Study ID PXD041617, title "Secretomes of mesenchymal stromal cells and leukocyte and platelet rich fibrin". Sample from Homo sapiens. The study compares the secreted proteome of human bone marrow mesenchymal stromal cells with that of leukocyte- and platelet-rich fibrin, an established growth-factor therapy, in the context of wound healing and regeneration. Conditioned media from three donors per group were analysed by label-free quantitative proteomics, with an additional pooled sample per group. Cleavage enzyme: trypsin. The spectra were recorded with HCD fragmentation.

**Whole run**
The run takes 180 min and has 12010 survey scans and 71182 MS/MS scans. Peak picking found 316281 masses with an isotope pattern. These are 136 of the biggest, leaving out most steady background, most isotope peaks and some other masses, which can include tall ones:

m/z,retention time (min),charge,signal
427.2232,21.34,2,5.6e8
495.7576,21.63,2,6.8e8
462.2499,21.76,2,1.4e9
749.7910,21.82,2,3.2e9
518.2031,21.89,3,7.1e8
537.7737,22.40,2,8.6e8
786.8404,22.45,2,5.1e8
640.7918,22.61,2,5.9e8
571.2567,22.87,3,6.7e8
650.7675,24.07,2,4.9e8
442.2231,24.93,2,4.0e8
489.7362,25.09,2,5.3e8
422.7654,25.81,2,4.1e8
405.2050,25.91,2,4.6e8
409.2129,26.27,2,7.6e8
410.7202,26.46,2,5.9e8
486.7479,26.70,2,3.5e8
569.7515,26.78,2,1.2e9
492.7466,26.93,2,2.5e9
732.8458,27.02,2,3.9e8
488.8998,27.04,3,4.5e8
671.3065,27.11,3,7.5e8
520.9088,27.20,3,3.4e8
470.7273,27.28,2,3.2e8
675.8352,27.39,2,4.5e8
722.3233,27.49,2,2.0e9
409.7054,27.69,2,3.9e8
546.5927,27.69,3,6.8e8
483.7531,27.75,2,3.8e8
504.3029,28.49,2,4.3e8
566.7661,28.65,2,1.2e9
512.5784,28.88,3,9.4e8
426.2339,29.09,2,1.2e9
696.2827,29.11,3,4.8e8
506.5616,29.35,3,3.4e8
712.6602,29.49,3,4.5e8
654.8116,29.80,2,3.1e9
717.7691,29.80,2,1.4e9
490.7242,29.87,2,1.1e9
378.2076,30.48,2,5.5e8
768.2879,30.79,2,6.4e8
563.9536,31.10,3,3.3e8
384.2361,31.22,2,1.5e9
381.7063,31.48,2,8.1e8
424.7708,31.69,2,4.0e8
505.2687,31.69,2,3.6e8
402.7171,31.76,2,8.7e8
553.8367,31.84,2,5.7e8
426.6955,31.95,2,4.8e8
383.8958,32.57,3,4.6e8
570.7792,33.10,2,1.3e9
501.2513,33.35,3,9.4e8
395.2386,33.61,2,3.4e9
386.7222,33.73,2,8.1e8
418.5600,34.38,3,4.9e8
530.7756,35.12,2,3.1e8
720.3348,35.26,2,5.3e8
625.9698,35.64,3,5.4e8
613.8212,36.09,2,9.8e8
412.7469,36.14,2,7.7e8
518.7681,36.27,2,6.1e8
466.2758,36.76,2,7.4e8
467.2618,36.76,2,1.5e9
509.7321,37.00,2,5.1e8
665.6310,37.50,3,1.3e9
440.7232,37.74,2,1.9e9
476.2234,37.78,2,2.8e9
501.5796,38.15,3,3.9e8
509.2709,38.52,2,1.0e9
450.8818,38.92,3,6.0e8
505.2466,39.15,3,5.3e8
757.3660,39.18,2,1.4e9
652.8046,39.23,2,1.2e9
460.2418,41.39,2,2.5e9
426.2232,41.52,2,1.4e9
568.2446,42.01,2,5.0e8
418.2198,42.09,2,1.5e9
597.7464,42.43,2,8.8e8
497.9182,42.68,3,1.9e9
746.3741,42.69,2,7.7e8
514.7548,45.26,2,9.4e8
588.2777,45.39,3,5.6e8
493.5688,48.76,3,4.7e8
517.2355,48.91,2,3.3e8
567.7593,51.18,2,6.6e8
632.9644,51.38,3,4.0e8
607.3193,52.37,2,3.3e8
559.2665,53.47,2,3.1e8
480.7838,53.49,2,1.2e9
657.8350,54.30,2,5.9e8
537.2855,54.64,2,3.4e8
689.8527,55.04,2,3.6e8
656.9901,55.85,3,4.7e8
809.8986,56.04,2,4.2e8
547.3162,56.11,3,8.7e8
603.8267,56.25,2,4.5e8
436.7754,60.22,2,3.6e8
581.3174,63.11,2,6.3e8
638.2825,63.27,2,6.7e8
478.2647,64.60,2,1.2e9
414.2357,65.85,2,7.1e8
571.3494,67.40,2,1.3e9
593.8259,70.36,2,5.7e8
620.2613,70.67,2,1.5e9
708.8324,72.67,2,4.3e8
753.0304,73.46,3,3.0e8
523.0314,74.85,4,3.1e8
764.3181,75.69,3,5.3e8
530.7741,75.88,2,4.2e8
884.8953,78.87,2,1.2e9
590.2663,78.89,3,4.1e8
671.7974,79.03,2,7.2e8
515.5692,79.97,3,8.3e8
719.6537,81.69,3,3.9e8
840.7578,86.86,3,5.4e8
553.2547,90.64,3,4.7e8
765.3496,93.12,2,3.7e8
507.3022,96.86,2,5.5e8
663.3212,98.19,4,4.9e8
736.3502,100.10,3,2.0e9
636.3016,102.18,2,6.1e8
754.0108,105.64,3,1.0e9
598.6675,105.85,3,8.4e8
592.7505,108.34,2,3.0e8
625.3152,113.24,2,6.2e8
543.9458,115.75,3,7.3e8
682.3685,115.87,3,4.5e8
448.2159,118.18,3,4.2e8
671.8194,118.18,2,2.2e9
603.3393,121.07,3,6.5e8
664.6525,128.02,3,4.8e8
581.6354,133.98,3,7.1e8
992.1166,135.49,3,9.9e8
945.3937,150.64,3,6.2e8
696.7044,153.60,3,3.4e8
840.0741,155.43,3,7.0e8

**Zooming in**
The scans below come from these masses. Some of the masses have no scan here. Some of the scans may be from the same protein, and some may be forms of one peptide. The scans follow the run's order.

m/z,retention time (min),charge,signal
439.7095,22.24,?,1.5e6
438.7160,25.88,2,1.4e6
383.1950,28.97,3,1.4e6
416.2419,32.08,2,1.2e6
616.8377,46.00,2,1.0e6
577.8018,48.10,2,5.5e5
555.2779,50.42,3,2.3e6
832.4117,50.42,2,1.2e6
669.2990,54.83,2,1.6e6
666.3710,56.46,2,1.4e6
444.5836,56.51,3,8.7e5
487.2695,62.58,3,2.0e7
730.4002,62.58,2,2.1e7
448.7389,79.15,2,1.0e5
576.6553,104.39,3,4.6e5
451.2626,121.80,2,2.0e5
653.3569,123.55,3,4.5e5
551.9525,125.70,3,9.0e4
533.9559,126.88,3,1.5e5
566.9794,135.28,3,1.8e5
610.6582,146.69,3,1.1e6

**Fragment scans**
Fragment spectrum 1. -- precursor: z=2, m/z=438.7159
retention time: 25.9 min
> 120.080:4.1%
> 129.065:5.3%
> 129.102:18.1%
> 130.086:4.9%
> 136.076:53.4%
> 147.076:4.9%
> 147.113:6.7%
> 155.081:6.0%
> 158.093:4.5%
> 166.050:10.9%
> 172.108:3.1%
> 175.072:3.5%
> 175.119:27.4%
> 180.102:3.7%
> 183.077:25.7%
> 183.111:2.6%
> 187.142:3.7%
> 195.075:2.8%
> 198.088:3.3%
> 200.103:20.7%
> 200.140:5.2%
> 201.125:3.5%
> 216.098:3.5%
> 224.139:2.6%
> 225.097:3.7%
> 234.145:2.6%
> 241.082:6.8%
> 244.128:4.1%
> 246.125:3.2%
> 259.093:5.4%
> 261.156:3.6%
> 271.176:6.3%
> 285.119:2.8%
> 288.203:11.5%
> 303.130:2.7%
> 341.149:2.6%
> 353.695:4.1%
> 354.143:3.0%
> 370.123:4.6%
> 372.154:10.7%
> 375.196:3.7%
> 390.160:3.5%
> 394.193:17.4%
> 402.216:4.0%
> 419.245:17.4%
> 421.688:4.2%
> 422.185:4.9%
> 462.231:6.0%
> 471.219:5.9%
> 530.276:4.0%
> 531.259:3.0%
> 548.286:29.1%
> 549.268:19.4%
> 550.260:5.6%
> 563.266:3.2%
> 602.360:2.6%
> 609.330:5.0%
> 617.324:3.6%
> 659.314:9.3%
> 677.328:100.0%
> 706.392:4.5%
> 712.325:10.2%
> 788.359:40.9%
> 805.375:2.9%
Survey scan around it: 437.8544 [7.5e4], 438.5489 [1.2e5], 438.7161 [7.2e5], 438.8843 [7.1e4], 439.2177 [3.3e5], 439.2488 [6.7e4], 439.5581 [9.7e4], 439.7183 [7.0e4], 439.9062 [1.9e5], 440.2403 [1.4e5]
Best candidate: AQEEMLR
Conf.: 0.99
From: Talin-1 (TLN1, Q9Y490)
Ions assigned: y1-NH3+ = 158.093 | a2+ = 172.108 | y1+ = 175.119 | b2-NH3+ = 183.077 | b2+ = 200.103 | int EE-H2O = 241.082 | int EE = 259.093 | y2-NH3+ = 271.176 | y2+ = 288.203 | y6-H2O++ = 394.193 | y3-NH3+ = 402.216 | y3+ = 419.245 | y4-H2O+ = 530.276 | y4-NH3+ = 531.259 | y4+ = 548.286 | y5-H2O+ = 659.314 | y5+ = 677.328 | y6-NH3+ = 788.359

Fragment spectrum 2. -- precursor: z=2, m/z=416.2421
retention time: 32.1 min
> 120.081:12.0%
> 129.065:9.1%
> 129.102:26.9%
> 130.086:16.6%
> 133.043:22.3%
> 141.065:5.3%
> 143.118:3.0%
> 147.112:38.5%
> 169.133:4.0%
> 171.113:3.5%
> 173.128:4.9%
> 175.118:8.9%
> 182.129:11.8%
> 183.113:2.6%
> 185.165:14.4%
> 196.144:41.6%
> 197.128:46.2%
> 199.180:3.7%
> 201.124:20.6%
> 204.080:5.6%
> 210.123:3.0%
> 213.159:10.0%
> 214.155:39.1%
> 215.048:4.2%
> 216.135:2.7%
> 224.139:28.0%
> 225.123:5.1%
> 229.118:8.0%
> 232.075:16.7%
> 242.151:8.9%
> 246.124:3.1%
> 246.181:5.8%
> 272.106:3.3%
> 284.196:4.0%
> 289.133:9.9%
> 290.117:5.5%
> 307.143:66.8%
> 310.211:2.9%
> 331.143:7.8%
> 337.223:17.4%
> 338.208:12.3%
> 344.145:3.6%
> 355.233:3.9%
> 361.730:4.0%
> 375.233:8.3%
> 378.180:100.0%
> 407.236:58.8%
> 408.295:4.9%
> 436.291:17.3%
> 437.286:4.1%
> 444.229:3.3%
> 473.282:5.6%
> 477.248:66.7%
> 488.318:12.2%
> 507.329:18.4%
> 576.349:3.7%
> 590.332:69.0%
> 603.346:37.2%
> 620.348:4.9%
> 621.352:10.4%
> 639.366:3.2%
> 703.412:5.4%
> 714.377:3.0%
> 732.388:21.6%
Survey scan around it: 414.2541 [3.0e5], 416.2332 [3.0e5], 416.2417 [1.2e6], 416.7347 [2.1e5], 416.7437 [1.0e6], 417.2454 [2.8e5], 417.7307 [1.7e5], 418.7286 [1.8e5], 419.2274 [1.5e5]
Best candidate: QLLVAC(+57.02)K
Conf.: 0.99
From: Talin-1 (TLN1, Q9Y490) (or a close relative)
Ions assigned: y1-H2O+ = 129.102 | y1-NH3+ = 130.086 | immonium C(cam) = 133.043 | int VA-CO = 143.118 | y1+ = 147.112 | int VA = 171.113 | int LV-CO = 185.165 | int AC(+57.02)-CO = 204.080 | int LV = 213.159 | a2+ = 214.155 | b2-H2O+ = 224.139 | b2-NH3+ = 225.123 | int AC(+57.02) = 232.075 | b2+ = 242.151 | int LVA = 284.196 | y2-H2O+ = 289.133 | y2-NH3+ = 290.117 | y2+ = 307.143 | int VAC(+57.02) = 331.143 | b3-H2O+ = 337.223 | b3-NH3+ = 338.208 | b3+ = 355.233 | y3+ = 378.180 | prec-H2O++ = 407.236 | b4-H2O+ = 436.291 | int LVAC(+57.02) = 444.229 | y4+ = 477.248 | b5-H2O+ = 507.329 | y5+ = 590.332 | y6+ = 703.412

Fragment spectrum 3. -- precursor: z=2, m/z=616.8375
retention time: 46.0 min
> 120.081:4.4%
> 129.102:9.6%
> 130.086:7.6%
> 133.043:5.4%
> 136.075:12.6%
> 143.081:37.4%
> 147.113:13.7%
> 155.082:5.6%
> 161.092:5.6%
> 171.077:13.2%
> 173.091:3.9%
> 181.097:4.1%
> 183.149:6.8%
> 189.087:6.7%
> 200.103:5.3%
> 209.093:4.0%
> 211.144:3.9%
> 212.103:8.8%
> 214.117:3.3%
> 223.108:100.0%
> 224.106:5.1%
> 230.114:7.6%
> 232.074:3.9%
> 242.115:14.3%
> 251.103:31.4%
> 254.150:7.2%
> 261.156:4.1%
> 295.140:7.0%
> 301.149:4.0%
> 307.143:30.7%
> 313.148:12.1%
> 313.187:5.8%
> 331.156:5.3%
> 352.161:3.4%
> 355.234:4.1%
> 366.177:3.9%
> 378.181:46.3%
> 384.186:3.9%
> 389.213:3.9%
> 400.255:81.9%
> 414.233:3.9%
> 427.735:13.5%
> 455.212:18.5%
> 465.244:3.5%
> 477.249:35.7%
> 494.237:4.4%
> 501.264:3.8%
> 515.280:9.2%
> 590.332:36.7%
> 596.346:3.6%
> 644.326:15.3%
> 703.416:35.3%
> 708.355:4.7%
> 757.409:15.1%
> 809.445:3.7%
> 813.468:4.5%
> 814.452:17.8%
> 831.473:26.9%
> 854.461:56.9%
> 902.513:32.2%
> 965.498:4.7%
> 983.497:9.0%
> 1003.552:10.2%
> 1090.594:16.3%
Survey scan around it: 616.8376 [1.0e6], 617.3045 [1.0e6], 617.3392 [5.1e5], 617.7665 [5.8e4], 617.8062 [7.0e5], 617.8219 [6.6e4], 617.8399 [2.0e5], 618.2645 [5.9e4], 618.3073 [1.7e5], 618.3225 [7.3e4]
Relative to scan 2, this peptide measures about 401.19 Da heavier. The peaks in common include that scan's y1+, y2+, y3+, y4+, y5+ and y6+.
Best candidate: AASTAQLLVAC(+57.02)K
Conf.: 0.99
From: Talin-1 (TLN1, Q9Y490) (or a close relative)
Ions assigned: y1-H2O+ = 129.102 | y1-NH3+ = 130.086 | immonium C(cam) = 133.043 | b2+ = 143.081 | y1+ = 147.113 | int TA-H2O = 155.082 | int ST-CO = 161.092 | int ST-H2O = 171.077 | int TA = 173.091 | int ST = 189.087 | int AQ = 200.103 | b3-H2O+ = 212.103 | b3+ = 230.114 | int AC(+57.02) = 232.074 | int TAQ = 301.149 | y2+ = 307.143 | b4-H2O+ = 313.148 | int AQL = 313.187 | int QLL = 355.234 | y3+ = 378.181 | b5-H2O+ = 384.186 | int TAQL = 414.233 | y4+ = 477.249 | y5+ = 590.332 | y6+ = 703.416 | y7-NH3+ = 814.452 | y7+ = 831.473 | y8+ = 902.513 | y9+ = 1003.552 | y10+ = 1090.594

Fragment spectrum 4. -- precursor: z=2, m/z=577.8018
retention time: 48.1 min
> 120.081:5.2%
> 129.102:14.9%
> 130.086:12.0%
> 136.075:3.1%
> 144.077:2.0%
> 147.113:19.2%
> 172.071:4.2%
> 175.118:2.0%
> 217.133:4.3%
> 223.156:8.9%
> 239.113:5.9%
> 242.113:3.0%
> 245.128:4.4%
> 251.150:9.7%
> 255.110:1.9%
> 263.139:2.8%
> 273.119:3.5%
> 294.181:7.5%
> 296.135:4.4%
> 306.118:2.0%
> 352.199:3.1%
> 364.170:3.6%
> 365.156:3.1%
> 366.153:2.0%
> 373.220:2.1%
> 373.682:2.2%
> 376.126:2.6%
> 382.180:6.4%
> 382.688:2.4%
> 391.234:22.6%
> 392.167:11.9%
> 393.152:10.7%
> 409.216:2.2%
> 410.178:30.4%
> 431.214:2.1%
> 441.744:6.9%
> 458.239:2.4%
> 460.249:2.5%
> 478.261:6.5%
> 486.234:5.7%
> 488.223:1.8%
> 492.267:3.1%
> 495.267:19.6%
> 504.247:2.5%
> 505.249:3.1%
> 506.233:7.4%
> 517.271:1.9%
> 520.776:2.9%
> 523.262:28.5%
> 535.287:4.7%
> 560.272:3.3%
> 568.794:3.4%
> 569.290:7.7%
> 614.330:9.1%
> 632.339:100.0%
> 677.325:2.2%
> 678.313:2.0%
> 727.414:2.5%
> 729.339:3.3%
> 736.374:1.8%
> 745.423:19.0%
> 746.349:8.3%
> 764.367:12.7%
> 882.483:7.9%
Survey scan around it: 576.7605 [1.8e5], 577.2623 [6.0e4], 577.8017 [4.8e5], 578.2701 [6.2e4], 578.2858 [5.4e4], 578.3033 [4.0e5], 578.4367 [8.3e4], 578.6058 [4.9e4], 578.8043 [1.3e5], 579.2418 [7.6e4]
Best candidate: none found

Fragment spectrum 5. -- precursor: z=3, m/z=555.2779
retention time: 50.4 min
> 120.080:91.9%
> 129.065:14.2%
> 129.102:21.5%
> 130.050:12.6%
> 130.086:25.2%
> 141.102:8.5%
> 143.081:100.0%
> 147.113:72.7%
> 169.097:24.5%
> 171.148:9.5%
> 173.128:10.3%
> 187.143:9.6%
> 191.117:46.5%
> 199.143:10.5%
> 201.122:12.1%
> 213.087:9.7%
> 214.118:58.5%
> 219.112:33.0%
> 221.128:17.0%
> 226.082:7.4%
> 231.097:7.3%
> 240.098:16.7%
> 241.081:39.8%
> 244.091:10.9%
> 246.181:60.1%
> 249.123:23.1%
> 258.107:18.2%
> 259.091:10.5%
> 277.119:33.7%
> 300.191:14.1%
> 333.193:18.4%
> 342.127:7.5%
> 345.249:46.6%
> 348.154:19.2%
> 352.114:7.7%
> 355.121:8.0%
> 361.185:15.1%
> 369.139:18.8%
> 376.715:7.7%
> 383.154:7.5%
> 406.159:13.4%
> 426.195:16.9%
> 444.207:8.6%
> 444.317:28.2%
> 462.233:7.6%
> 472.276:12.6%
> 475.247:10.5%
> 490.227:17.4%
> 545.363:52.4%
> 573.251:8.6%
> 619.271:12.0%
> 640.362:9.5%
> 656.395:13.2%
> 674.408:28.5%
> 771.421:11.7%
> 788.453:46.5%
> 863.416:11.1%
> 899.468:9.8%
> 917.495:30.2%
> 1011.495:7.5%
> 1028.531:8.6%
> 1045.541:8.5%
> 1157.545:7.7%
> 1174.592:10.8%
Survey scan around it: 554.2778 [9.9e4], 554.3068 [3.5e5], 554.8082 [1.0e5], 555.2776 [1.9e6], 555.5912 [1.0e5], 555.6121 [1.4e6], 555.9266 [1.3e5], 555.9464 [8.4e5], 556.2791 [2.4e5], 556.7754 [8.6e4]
Best candidate: AAAFEEQENETVVVK
Conf.: 0.99
From: Talin-1 (TLN1, Q9Y490)
Ions assigned: immonium F = 120.080 | y1-H2O+ = 129.102 | y1-NH3+ = 130.086 | b2+ = 143.081 | y1+ = 147.113 | int VV-CO = 171.148 | y3++ = 173.128 | int AF-CO = 191.117 | int VV = 199.143 | int TV = 201.122 | int ET-H2O = 213.087 | b3+ = 214.118 | int AF = 219.112 | int EN-H2O = 226.082 | int ET = 231.097 | int EQ-H2O = 240.098 | int EE-H2O = 241.081 | int EN = 244.091 | y2+ = 246.181 | int FE-CO = 249.123 | int EQ = 258.107 | int EE = 259.091 | int FE = 277.119 | int TVV = 300.191 | a4+ = 333.193 | y3+ = 345.249 | int AFE = 348.154 | b4+ = 361.185 | int FEE = 406.159 | int NETV = 444.207 | y4+ = 444.317 | a5+ = 462.233 | b5+ = 490.227 | y5+ = 545.363 | b6+ = 619.271 | y6-H2O+ = 656.395 | y6+ = 674.408 | y7-NH3+ = 771.421 | y7+ = 788.453 | y8+ = 917.495 | y9-NH3+ = 1028.531 | y9+ = 1045.541 | y10+ = 1174.592

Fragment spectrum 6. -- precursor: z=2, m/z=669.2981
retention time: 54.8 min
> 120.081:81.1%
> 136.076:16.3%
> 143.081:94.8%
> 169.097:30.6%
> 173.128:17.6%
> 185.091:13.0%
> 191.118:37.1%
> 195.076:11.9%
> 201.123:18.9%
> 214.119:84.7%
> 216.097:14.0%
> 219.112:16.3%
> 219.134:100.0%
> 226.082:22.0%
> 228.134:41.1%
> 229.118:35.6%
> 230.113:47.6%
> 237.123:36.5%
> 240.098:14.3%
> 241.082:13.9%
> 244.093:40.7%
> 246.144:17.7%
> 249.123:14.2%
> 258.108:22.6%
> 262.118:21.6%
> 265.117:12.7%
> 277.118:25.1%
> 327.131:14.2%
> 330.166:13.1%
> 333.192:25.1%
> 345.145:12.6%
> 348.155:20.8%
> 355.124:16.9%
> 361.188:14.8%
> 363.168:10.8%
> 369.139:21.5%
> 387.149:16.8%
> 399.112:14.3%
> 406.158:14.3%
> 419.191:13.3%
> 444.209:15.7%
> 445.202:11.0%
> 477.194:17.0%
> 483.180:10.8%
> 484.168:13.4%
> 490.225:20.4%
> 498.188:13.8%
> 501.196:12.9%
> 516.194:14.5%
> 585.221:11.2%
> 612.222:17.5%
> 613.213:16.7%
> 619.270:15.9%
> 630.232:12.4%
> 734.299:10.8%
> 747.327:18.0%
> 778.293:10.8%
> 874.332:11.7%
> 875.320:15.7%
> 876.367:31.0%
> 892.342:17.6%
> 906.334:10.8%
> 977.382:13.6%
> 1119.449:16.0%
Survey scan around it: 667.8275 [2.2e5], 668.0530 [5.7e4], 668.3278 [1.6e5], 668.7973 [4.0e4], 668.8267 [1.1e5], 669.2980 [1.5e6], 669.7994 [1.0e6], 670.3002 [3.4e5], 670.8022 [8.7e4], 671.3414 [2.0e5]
Compared with scan 5, the neutral mass is about 326.23 Da lighter. The peaks in common include that scan's b2+, b3+, b4+, b5+ and b6+. Shifted by that mass: that scan's y5+ to 219.134 (y2+ here).
Best candidate: AAAFEEQENETV
Conf.: 0.99
From: Talin-1 (TLN1, Q9Y490)
Ions assigned: immonium F = 120.081 | b2+ = 143.081 | y2-H2O+ = 201.123 | b3+ = 214.119 | y2+ = 219.134 | y3-H2O+ = 330.166 | a4+ = 333.192 | int AFE = 348.155 | b4+ = 361.188 | int EEQ-H2O = 369.139 | int EEQ = 387.149 | int FEE = 406.158 | int AAFE = 419.191 | y4-H2O+ = 444.209 | int AFEE = 477.194 | b5+ = 490.225 | int EQEN = 501.196 | int EEQE = 516.194 | b6+ = 619.270 | b7+ = 747.327 | b8+ = 876.367 | b10+ = 1119.449

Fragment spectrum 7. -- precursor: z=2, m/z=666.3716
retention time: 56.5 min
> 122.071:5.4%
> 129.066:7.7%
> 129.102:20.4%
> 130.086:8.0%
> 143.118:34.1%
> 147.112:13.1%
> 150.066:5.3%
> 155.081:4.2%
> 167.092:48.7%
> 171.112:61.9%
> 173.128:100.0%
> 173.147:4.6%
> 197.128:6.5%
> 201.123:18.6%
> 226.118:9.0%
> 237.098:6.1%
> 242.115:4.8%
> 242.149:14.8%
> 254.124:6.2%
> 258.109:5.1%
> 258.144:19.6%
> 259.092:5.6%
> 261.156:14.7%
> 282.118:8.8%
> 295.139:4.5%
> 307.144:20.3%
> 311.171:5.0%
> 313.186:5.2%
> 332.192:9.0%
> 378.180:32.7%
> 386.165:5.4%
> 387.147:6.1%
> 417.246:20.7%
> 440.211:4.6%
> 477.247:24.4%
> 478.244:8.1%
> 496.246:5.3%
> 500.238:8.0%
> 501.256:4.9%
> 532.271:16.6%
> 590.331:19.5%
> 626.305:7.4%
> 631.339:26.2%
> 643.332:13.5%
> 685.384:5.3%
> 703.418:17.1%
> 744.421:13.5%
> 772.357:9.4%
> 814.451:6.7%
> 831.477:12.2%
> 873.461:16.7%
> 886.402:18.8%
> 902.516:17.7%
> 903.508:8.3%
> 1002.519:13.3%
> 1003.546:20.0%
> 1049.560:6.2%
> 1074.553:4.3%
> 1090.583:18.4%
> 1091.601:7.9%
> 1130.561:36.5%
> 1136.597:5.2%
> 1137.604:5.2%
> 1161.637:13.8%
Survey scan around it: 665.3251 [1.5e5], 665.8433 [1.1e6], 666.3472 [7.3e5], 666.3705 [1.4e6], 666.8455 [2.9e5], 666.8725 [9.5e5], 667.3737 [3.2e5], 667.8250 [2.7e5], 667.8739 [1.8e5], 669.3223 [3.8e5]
Against scan 3, the neutral mass is about 99.07 Da heavier. Recurring here: scan 3's y3+, y4+, y5+, y6+, y7+, y8+, y9+ and y10+. Shifted by that mass: that scan's b2+ to 242.149 (b3+ here).
Best candidate: VAASTAQLLVAC(+57.02)K
Conf.: 0.99
From: Talin-1 (TLN1, Q9Y490) (or a close relative)
Ions assigned: y1-H2O+ = 129.102 | y1-NH3+ = 130.086 | a2+ = 143.118 | y1+ = 147.112 | b2+ = 171.112 | b3+ = 242.149 | y2+ = 307.144 | b4-H2O+ = 311.171 | int AQL = 313.186 | y3+ = 378.180 | y4+ = 477.247 | y5+ = 590.331 | y6+ = 703.418 | y7-NH3+ = 814.451 | y7+ = 831.477 | y8+ = 902.516 | y9+ = 1003.546 | y10+ = 1090.583 | y11+ = 1161.637

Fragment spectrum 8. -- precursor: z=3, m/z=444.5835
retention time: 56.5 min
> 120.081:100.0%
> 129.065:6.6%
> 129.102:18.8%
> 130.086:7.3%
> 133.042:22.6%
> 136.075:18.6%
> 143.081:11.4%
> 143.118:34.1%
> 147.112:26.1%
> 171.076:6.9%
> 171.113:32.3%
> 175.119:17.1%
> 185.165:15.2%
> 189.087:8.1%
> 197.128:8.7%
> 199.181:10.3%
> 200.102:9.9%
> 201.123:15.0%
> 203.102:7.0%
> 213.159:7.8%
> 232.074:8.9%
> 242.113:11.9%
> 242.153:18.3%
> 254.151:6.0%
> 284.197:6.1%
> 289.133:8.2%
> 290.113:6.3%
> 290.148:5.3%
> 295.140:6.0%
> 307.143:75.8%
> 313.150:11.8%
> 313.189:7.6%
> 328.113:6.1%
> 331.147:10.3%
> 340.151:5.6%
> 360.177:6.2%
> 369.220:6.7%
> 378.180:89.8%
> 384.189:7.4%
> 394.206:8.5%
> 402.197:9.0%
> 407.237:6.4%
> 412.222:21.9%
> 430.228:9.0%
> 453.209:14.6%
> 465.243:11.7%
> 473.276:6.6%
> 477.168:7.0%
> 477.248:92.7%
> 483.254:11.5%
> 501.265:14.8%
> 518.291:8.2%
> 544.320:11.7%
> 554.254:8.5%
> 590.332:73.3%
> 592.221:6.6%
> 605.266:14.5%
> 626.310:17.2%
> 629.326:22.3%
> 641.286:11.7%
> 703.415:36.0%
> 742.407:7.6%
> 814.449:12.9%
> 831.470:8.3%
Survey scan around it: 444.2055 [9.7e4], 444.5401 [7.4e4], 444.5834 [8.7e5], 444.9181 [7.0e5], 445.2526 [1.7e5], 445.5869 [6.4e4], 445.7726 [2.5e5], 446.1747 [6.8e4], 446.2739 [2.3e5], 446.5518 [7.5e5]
Same neutral mass as scan 7, in a different charge state and at about the same time. Shared peaks include scan 7's b3+, y1+, y2+, y3+, y4+, y5+, y6+ and y7+.
Best candidate: VAASTAQLLVAC(+57.02)K
Conf.: 0.99
From: Talin-1 (TLN1, Q9Y490) (or a close relative)
Ions assigned: y1-H2O+ = 129.102 | y1-NH3+ = 130.086 | immonium C(cam) = 133.042 | int AA = 143.081 | a2+ = 143.118 | y1+ = 147.112 | int ST-H2O = 171.076 | b2+ = 171.113 | int LV-CO = 185.165 | int ST = 189.087 | int AQ = 200.102 | int LV = 213.159 | int AC(+57.02) = 232.074 | b3+ = 242.153 | int LVA = 284.197 | y2-H2O+ = 289.133 | y2-NH3+ = 290.113 | y2+ = 307.143 | y3+ = 378.180 | b5-H2O+ = 412.222 | b5+ = 430.228 | y4+ = 477.248 | b6-H2O+ = 483.254 | b6+ = 501.265 | y5+ = 590.332 | b7+ = 629.326 | y6+ = 703.415 | b8+ = 742.407 | y7-NH3+ = 814.449 | y7+ = 831.470

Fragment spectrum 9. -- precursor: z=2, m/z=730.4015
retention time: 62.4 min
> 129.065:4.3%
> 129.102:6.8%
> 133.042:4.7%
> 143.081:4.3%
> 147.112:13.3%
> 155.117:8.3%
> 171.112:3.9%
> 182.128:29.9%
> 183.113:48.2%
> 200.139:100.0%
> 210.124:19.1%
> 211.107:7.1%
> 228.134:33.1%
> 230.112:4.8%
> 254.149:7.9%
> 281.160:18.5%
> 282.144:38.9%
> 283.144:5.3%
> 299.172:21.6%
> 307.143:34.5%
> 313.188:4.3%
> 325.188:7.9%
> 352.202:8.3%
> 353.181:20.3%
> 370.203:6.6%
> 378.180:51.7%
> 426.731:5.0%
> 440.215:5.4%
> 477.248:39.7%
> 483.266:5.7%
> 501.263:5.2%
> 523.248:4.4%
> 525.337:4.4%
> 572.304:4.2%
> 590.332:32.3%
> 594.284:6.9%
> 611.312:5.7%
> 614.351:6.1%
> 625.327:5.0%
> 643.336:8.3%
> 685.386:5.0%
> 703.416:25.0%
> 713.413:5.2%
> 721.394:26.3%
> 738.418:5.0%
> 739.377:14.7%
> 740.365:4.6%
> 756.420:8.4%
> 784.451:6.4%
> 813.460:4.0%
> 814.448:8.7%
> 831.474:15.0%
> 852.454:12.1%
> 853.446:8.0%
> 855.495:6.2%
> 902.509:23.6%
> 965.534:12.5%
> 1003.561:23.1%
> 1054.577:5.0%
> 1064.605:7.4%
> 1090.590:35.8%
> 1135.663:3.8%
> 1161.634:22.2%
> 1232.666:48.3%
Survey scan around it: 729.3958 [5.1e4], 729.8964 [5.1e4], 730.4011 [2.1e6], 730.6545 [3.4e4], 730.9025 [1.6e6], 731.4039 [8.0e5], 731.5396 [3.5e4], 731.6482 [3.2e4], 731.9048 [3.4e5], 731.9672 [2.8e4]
Against scan 8, the neutral mass is about 128.06 Da heavier. Recurring here: scan 8's y1+, y2+, y3+, y4+, y5+, y6+ and y7+. Shifted by that mass: scan 8's b2+ to 299.172 (b3+ here).
Best candidate: QVAASTAQLLVAC(+57.02)K
Conf.: 0.99
From: Talin-1 (TLN1, Q9Y490) (or a close relative)
Ions assigned: y1-H2O+ = 129.102 | immonium C(cam) = 133.042 | int AA = 143.081 | y1+ = 147.112 | int VA = 171.112 | a2+ = 200.139 | b2-H2O+ = 210.124 | b2-NH3+ = 211.107 | b2+ = 228.134 | int AAS = 230.112 | b3-H2O+ = 281.160 | b3-NH3+ = 282.144 | b3+ = 299.172 | y2+ = 307.143 | int AQL = 313.188 | b4-NH3+ = 353.181 | y3+ = 378.180 | b5-NH3+ = 440.215 | y4+ = 477.248 | y5+ = 590.332 | b7-H2O+ = 611.312 | y6+ = 703.416 | prec-H2O++ = 721.394 | b8-H2O+ = 739.377 | y7-NH3+ = 814.448 | y7+ = 831.474 | b9-H2O+ = 852.454 | b9-NH3+ = 853.446 | y8+ = 902.509 | b10-H2O+ = 965.534 | y9+ = 1003.561 | b11-H2O+ = 1064.605 | y10+ = 1090.590 | y11+ = 1161.634 | y12+ = 1232.666

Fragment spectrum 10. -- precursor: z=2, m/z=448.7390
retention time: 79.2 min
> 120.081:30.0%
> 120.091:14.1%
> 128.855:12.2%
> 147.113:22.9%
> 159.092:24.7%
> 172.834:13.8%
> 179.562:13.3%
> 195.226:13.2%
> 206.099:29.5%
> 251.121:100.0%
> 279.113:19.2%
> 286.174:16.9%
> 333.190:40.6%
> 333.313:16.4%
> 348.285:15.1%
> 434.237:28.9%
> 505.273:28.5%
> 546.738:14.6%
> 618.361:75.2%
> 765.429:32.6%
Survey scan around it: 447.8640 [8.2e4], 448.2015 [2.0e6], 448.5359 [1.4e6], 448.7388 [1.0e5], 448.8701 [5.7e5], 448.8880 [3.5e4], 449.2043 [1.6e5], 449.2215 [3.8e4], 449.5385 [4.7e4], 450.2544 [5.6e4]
Best candidate: MFLATWK
Conf.: 0.99
From: AP-1 complex subunit beta-1 (AP1B1, Q10567)
Ions assigned: immonium F = 120.081 | y1+ = 147.113 | immonium W = 159.092 | a2+ = 251.121 | b2+ = 279.113 | int LAT = 286.174 | y2+ = 333.190 | y3+ = 434.237 | y4+ = 505.273 | y5+ = 618.361 | y6+ = 765.429

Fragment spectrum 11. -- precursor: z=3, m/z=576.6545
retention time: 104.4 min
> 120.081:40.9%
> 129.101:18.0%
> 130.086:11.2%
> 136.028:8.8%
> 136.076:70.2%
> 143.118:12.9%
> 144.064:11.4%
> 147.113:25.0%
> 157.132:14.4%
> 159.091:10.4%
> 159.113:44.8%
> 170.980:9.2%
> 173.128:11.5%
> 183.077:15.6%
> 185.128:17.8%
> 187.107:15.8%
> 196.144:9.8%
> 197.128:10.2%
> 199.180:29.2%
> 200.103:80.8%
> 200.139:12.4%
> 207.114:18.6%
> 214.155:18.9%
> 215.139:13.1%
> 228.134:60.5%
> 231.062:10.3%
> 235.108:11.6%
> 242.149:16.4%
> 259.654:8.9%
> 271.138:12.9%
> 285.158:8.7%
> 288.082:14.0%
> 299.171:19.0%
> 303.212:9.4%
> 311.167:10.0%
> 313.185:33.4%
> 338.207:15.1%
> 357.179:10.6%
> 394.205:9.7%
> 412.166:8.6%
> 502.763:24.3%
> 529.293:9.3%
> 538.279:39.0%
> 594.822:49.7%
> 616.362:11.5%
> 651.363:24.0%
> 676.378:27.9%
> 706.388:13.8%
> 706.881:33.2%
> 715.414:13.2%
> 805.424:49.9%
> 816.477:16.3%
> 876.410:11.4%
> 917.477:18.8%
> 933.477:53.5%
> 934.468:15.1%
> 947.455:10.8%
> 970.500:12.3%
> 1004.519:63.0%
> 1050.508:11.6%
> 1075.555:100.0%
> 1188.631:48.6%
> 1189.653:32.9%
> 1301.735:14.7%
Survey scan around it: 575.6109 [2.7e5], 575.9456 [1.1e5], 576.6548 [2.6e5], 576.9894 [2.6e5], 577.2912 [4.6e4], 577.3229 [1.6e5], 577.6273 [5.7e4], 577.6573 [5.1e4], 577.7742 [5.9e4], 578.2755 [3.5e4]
Best candidate: GGIAQIIAAQEEMLRK
Conf.: 0.99
From: Talin-1 (TLN1, Q9Y490)
Ions assigned: y1-H2O+ = 129.101 | y1-NH3+ = 130.086 | y1+ = 147.113 | int IA-CO = 157.132 | int IA = 185.128 | int AQ = 200.103 | a3+ = 200.139 | int QI-CO = 214.155 | b3+ = 228.134 | int QI = 242.149 | int AAQ = 271.138 | b4+ = 299.171 | y2+ = 303.212 | int IAQ = 313.185 | y6-H2O++ = 394.205 | y8++ = 502.763 | y9++ = 538.279 | y10++ = 594.822 | y11++ = 651.363 | y5+ = 676.378 | y12-H2O++ = 706.388 | y12-NH3++ = 706.881 | y6+ = 805.424 | y7+ = 933.477 | y8+ = 1004.519 | y9+ = 1075.555 | y10+ = 1188.631 | y11+ = 1301.735

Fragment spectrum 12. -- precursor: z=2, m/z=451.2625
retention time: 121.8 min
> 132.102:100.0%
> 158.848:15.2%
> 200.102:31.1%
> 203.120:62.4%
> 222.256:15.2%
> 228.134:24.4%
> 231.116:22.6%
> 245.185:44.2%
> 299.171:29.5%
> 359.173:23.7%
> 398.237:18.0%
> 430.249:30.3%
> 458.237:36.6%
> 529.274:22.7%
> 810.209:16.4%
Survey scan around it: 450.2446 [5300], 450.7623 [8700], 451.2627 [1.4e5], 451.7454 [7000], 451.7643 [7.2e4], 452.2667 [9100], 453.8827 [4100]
Best candidate: MVGGIAQII
Conf.: 0.99
From: Talin-1 (TLN1, Q9Y490)
Ions assigned: y1+ = 132.102 | int AQ = 200.102 | a2+ = 203.120 | int GGI = 228.134 | b2+ = 231.116 | y2+ = 245.185 | int GGIA = 299.171 | a5+ = 430.249 | b5+ = 458.237 | b6+ = 529.274

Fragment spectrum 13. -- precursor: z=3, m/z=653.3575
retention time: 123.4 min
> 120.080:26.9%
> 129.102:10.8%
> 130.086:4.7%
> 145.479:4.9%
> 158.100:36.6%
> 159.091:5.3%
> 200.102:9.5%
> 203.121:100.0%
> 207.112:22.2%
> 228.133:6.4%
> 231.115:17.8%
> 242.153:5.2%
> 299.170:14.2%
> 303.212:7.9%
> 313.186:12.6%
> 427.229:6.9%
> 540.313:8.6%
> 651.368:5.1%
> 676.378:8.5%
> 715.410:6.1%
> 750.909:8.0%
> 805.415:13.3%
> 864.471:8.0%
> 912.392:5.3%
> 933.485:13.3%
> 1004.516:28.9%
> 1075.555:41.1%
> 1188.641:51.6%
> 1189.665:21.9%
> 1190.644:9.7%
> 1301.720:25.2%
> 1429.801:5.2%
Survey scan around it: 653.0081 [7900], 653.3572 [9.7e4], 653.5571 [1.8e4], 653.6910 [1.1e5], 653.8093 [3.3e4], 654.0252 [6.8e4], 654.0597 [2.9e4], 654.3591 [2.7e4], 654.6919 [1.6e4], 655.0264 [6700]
Compared with scan 11, the neutral mass is about 230.11 Da heavier. The peaks in common include scan 11's y5+, y6+, y7+, y8+, y9+, y10+, y11+ and y11++.
Best candidate: MVGGIAQIIAAQEEMLRK
Conf.: 0.99
From: Talin-1 (TLN1, Q9Y490)
Ions assigned: y1-H2O+ = 129.102 | y1-NH3+ = 130.086 | int AQ = 200.102 | a2+ = 203.121 | int GGI = 228.133 | b2+ = 231.115 | int GGIA = 299.170 | y2+ = 303.212 | int IAQ = 313.186 | y11++ = 651.368 | y5+ = 676.378 | y13++ = 750.909 | y6+ = 805.415 | y16++ = 864.471 | y7+ = 933.485 | y8+ = 1004.516 | y9+ = 1075.555 | y10+ = 1188.641 | y11+ = 1301.720 | y12+ = 1429.801

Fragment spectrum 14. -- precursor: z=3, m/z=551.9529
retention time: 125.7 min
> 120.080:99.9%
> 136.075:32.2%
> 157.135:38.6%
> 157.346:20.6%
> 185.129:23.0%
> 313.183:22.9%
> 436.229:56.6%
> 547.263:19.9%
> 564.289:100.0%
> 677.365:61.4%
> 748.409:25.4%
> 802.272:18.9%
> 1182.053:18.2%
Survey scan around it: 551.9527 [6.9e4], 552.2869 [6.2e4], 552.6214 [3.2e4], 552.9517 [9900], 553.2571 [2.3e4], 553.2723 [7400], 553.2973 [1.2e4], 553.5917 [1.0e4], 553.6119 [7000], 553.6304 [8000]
Best candidate: ALQVMTDFAIQFNR
Conf.: 0.90
From: AP-1 complex subunit beta-1 (AP1B1, Q10567)
Ions assigned: immonium F = 120.080 | a2+ = 157.135 | b2+ = 185.129 | b3+ = 313.183 | y3+ = 436.229 | y4-NH3+ = 547.263 | y4+ = 564.289 | y5+ = 677.365 | y6+ = 748.409

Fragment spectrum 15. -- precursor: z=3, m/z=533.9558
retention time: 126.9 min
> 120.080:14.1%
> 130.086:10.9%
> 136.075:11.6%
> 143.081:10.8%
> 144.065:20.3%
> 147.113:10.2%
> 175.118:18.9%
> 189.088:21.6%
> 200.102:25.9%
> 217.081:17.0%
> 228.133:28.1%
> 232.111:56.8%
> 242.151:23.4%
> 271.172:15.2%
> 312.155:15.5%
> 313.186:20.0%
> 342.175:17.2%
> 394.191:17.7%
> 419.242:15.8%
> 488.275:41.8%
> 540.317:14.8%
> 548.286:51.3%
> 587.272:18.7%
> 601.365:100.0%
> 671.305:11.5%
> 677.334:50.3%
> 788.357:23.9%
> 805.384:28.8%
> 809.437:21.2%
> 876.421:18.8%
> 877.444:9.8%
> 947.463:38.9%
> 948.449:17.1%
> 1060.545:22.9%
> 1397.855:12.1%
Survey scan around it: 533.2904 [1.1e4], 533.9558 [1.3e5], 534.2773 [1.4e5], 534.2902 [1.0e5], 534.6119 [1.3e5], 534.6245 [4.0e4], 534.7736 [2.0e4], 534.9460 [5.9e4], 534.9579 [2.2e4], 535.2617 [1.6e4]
Relative to scan 11, the neutral mass is about 128.10 Da lighter. Shared peaks include that scan's b3+. Moved by the same mass: scan 11's y2+ to 175.118 (y1+ here), y5+ to 548.286 (y4+ here), y6+ to 677.334 (y5+ here), y7+ to 805.384 (y6+ here), y8+ to 876.421 (y7+ here).
Best candidate: GGIAQIIAAQEEMLR
Conf.: 0.99
From: Talin-1 (TLN1, Q9Y490)
Ions assigned: int AA = 143.081 | y1+ = 175.118 | int AQ = 200.102 | b3+ = 228.133 | int QI = 242.151 | y2-NH3+ = 271.172 | int IAQ = 313.186 | y6-H2O++ = 394.191 | y3+ = 419.242 | b6+ = 540.317 | y4+ = 548.286 | y5+ = 677.334 | y6-NH3+ = 788.357 | y6+ = 805.384 | y7+ = 876.421 | y8+ = 947.463 | y9+ = 1060.545

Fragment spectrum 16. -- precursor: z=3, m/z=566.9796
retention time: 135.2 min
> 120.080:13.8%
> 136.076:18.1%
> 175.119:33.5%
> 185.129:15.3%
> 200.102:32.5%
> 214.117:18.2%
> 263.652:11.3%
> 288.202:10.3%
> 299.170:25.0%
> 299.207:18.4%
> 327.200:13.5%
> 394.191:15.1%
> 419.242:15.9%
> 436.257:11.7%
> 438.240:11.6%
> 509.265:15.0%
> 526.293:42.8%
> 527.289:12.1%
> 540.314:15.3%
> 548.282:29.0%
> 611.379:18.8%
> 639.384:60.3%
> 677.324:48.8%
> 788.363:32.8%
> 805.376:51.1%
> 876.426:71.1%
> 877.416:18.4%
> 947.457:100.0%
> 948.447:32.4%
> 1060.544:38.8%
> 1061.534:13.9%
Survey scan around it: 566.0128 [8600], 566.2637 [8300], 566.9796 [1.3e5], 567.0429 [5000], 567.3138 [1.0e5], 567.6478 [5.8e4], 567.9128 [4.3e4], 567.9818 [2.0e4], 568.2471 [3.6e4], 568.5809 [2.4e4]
Compared with scan 15, this peptide measures about 99.07 Da heavier. Recurring here: scan 15's y1+, y3+, y4+, y5+, y6+, y7+, y8+ and y9+. Moved by the same mass: that scan's b3+ to 327.200 (b4+ here), b6+ to 639.384 (b7+ here).
Best candidate: VGGIAQIIAAQEEMLR
Conf.: 0.99
From: Talin-1 (TLN1, Q9Y490)
Ions assigned: y1+ = 175.119 | int IA = 185.129 | int AQ = 200.102 | b3+ = 214.117 | y2+ = 288.202 | int GGIA = 299.170 | a4+ = 299.207 | b4+ = 327.200 | y6-H2O++ = 394.191 | y3+ = 419.242 | b6-NH3+ = 509.265 | b6+ = 526.293 | y4+ = 548.282 | b7+ = 639.384 | y5+ = 677.324 | y6-NH3+ = 788.363 | y6+ = 805.376 | y7+ = 876.426 | y8+ = 947.457 | y9+ = 1060.544

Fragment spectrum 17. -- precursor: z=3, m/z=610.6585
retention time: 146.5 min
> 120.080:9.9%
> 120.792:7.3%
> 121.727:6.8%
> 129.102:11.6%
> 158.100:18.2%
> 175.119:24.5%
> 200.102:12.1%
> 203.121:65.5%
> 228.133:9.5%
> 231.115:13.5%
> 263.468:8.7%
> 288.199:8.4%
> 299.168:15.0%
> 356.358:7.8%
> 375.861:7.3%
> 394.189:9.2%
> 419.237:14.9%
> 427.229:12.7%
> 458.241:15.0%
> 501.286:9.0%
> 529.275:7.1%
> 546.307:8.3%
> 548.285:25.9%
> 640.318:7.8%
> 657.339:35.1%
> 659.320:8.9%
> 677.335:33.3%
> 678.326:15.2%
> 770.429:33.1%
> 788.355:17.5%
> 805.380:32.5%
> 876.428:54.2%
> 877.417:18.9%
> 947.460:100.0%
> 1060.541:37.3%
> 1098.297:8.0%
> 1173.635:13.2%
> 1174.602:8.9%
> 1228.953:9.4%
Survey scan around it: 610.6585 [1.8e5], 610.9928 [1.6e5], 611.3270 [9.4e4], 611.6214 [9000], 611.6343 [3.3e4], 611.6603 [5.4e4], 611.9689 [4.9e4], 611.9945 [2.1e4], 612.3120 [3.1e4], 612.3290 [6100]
Compared with scan 13, this peptide measures about 128.10 Da lighter. Shared peaks include scan 13's b2+. Moved by the same mass: that scan's y2+ to 175.119 (y1+ here), y5+ to 548.285 (y4+ here), y7+ to 805.380 (y6+ here), y8+ to 876.428 (y7+ here), y9+ to 947.460 (y8+ here).
Best candidate: MVGGIAQIIAAQEEMLR
Conf.: 0.99
From: Talin-1 (TLN1, Q9Y490)
Ions assigned: y1+ = 175.119 | int AQ = 200.102 | a2+ = 203.121 | int GGI = 228.133 | b2+ = 231.115 | y2+ = 288.199 | y6-H2O++ = 394.189 | y3+ = 419.237 | b5+ = 458.241 | a6+ = 501.286 | b6+ = 529.275 | y4+ = 548.285 | b7-NH3+ = 640.318 | b7+ = 657.339 | y5-H2O+ = 659.320 | y5+ = 677.335 | b8+ = 770.429 | y6-NH3+ = 788.355 | y6+ = 805.380 | y7+ = 876.428 | y8+ = 947.460 | y9+ = 1060.541 | y10+ = 1173.635

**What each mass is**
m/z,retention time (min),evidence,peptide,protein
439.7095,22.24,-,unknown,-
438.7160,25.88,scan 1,AQEEMLR,TLN1
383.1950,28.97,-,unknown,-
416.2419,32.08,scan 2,QLLVAC(+57.02)K,TLN1 (or a close relative)
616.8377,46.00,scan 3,AASTAQLLVAC(+57.02)K,TLN1 (or a close relative)
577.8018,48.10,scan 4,unknown,-
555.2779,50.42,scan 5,AAAFEEQENETVVVK,TLN1
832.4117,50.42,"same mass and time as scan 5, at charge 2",AAAFEEQENETVVVK,TLN1
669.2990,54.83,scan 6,AAAFEEQENETV,TLN1
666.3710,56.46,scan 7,VAASTAQLLVAC(+57.02)K,TLN1 (or a close relative)
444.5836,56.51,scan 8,VAASTAQLLVAC(+57.02)K,TLN1 (or a close relative)
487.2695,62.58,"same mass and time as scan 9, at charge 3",QVAASTAQLLVAC(+57.02)K,TLN1 (or a close relative)
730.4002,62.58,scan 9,QVAASTAQLLVAC(+57.02)K,TLN1 (or a close relative)
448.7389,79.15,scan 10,MFLATWK,AP1B1
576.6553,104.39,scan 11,GGIAQIIAAQEEMLRK,TLN1
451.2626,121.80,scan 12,MVGGIAQII,TLN1
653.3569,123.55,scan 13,MVGGIAQIIAAQEEMLRK,TLN1
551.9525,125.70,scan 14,ALQVMTDFAIQFNR,AP1B1
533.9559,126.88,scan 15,GGIAQIIAAQEEMLR,TLN1
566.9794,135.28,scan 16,VGGIAQIIAAQEEMLR,TLN1
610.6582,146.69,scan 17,MVGGIAQIIAAQEEMLR,TLN1

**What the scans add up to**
- Scans 1, 2, 3, 5, 6, 7, 8, 9, 11, 12, 13, 15, 16 and 17: 13 peptides of Talin-1 (TLN1, Q9Y490). These scans cover residues 2430-2443, 2477-2491 and 2494-2511 of its 2541 residues. 4 of the peptides could also come from a close relative.
- Scans 10 and 14: 2 peptides of AP-1 complex subunit beta-1 (AP1B1, Q10567). These scans cover residues 755-768 and 845-851 of its 949 residues.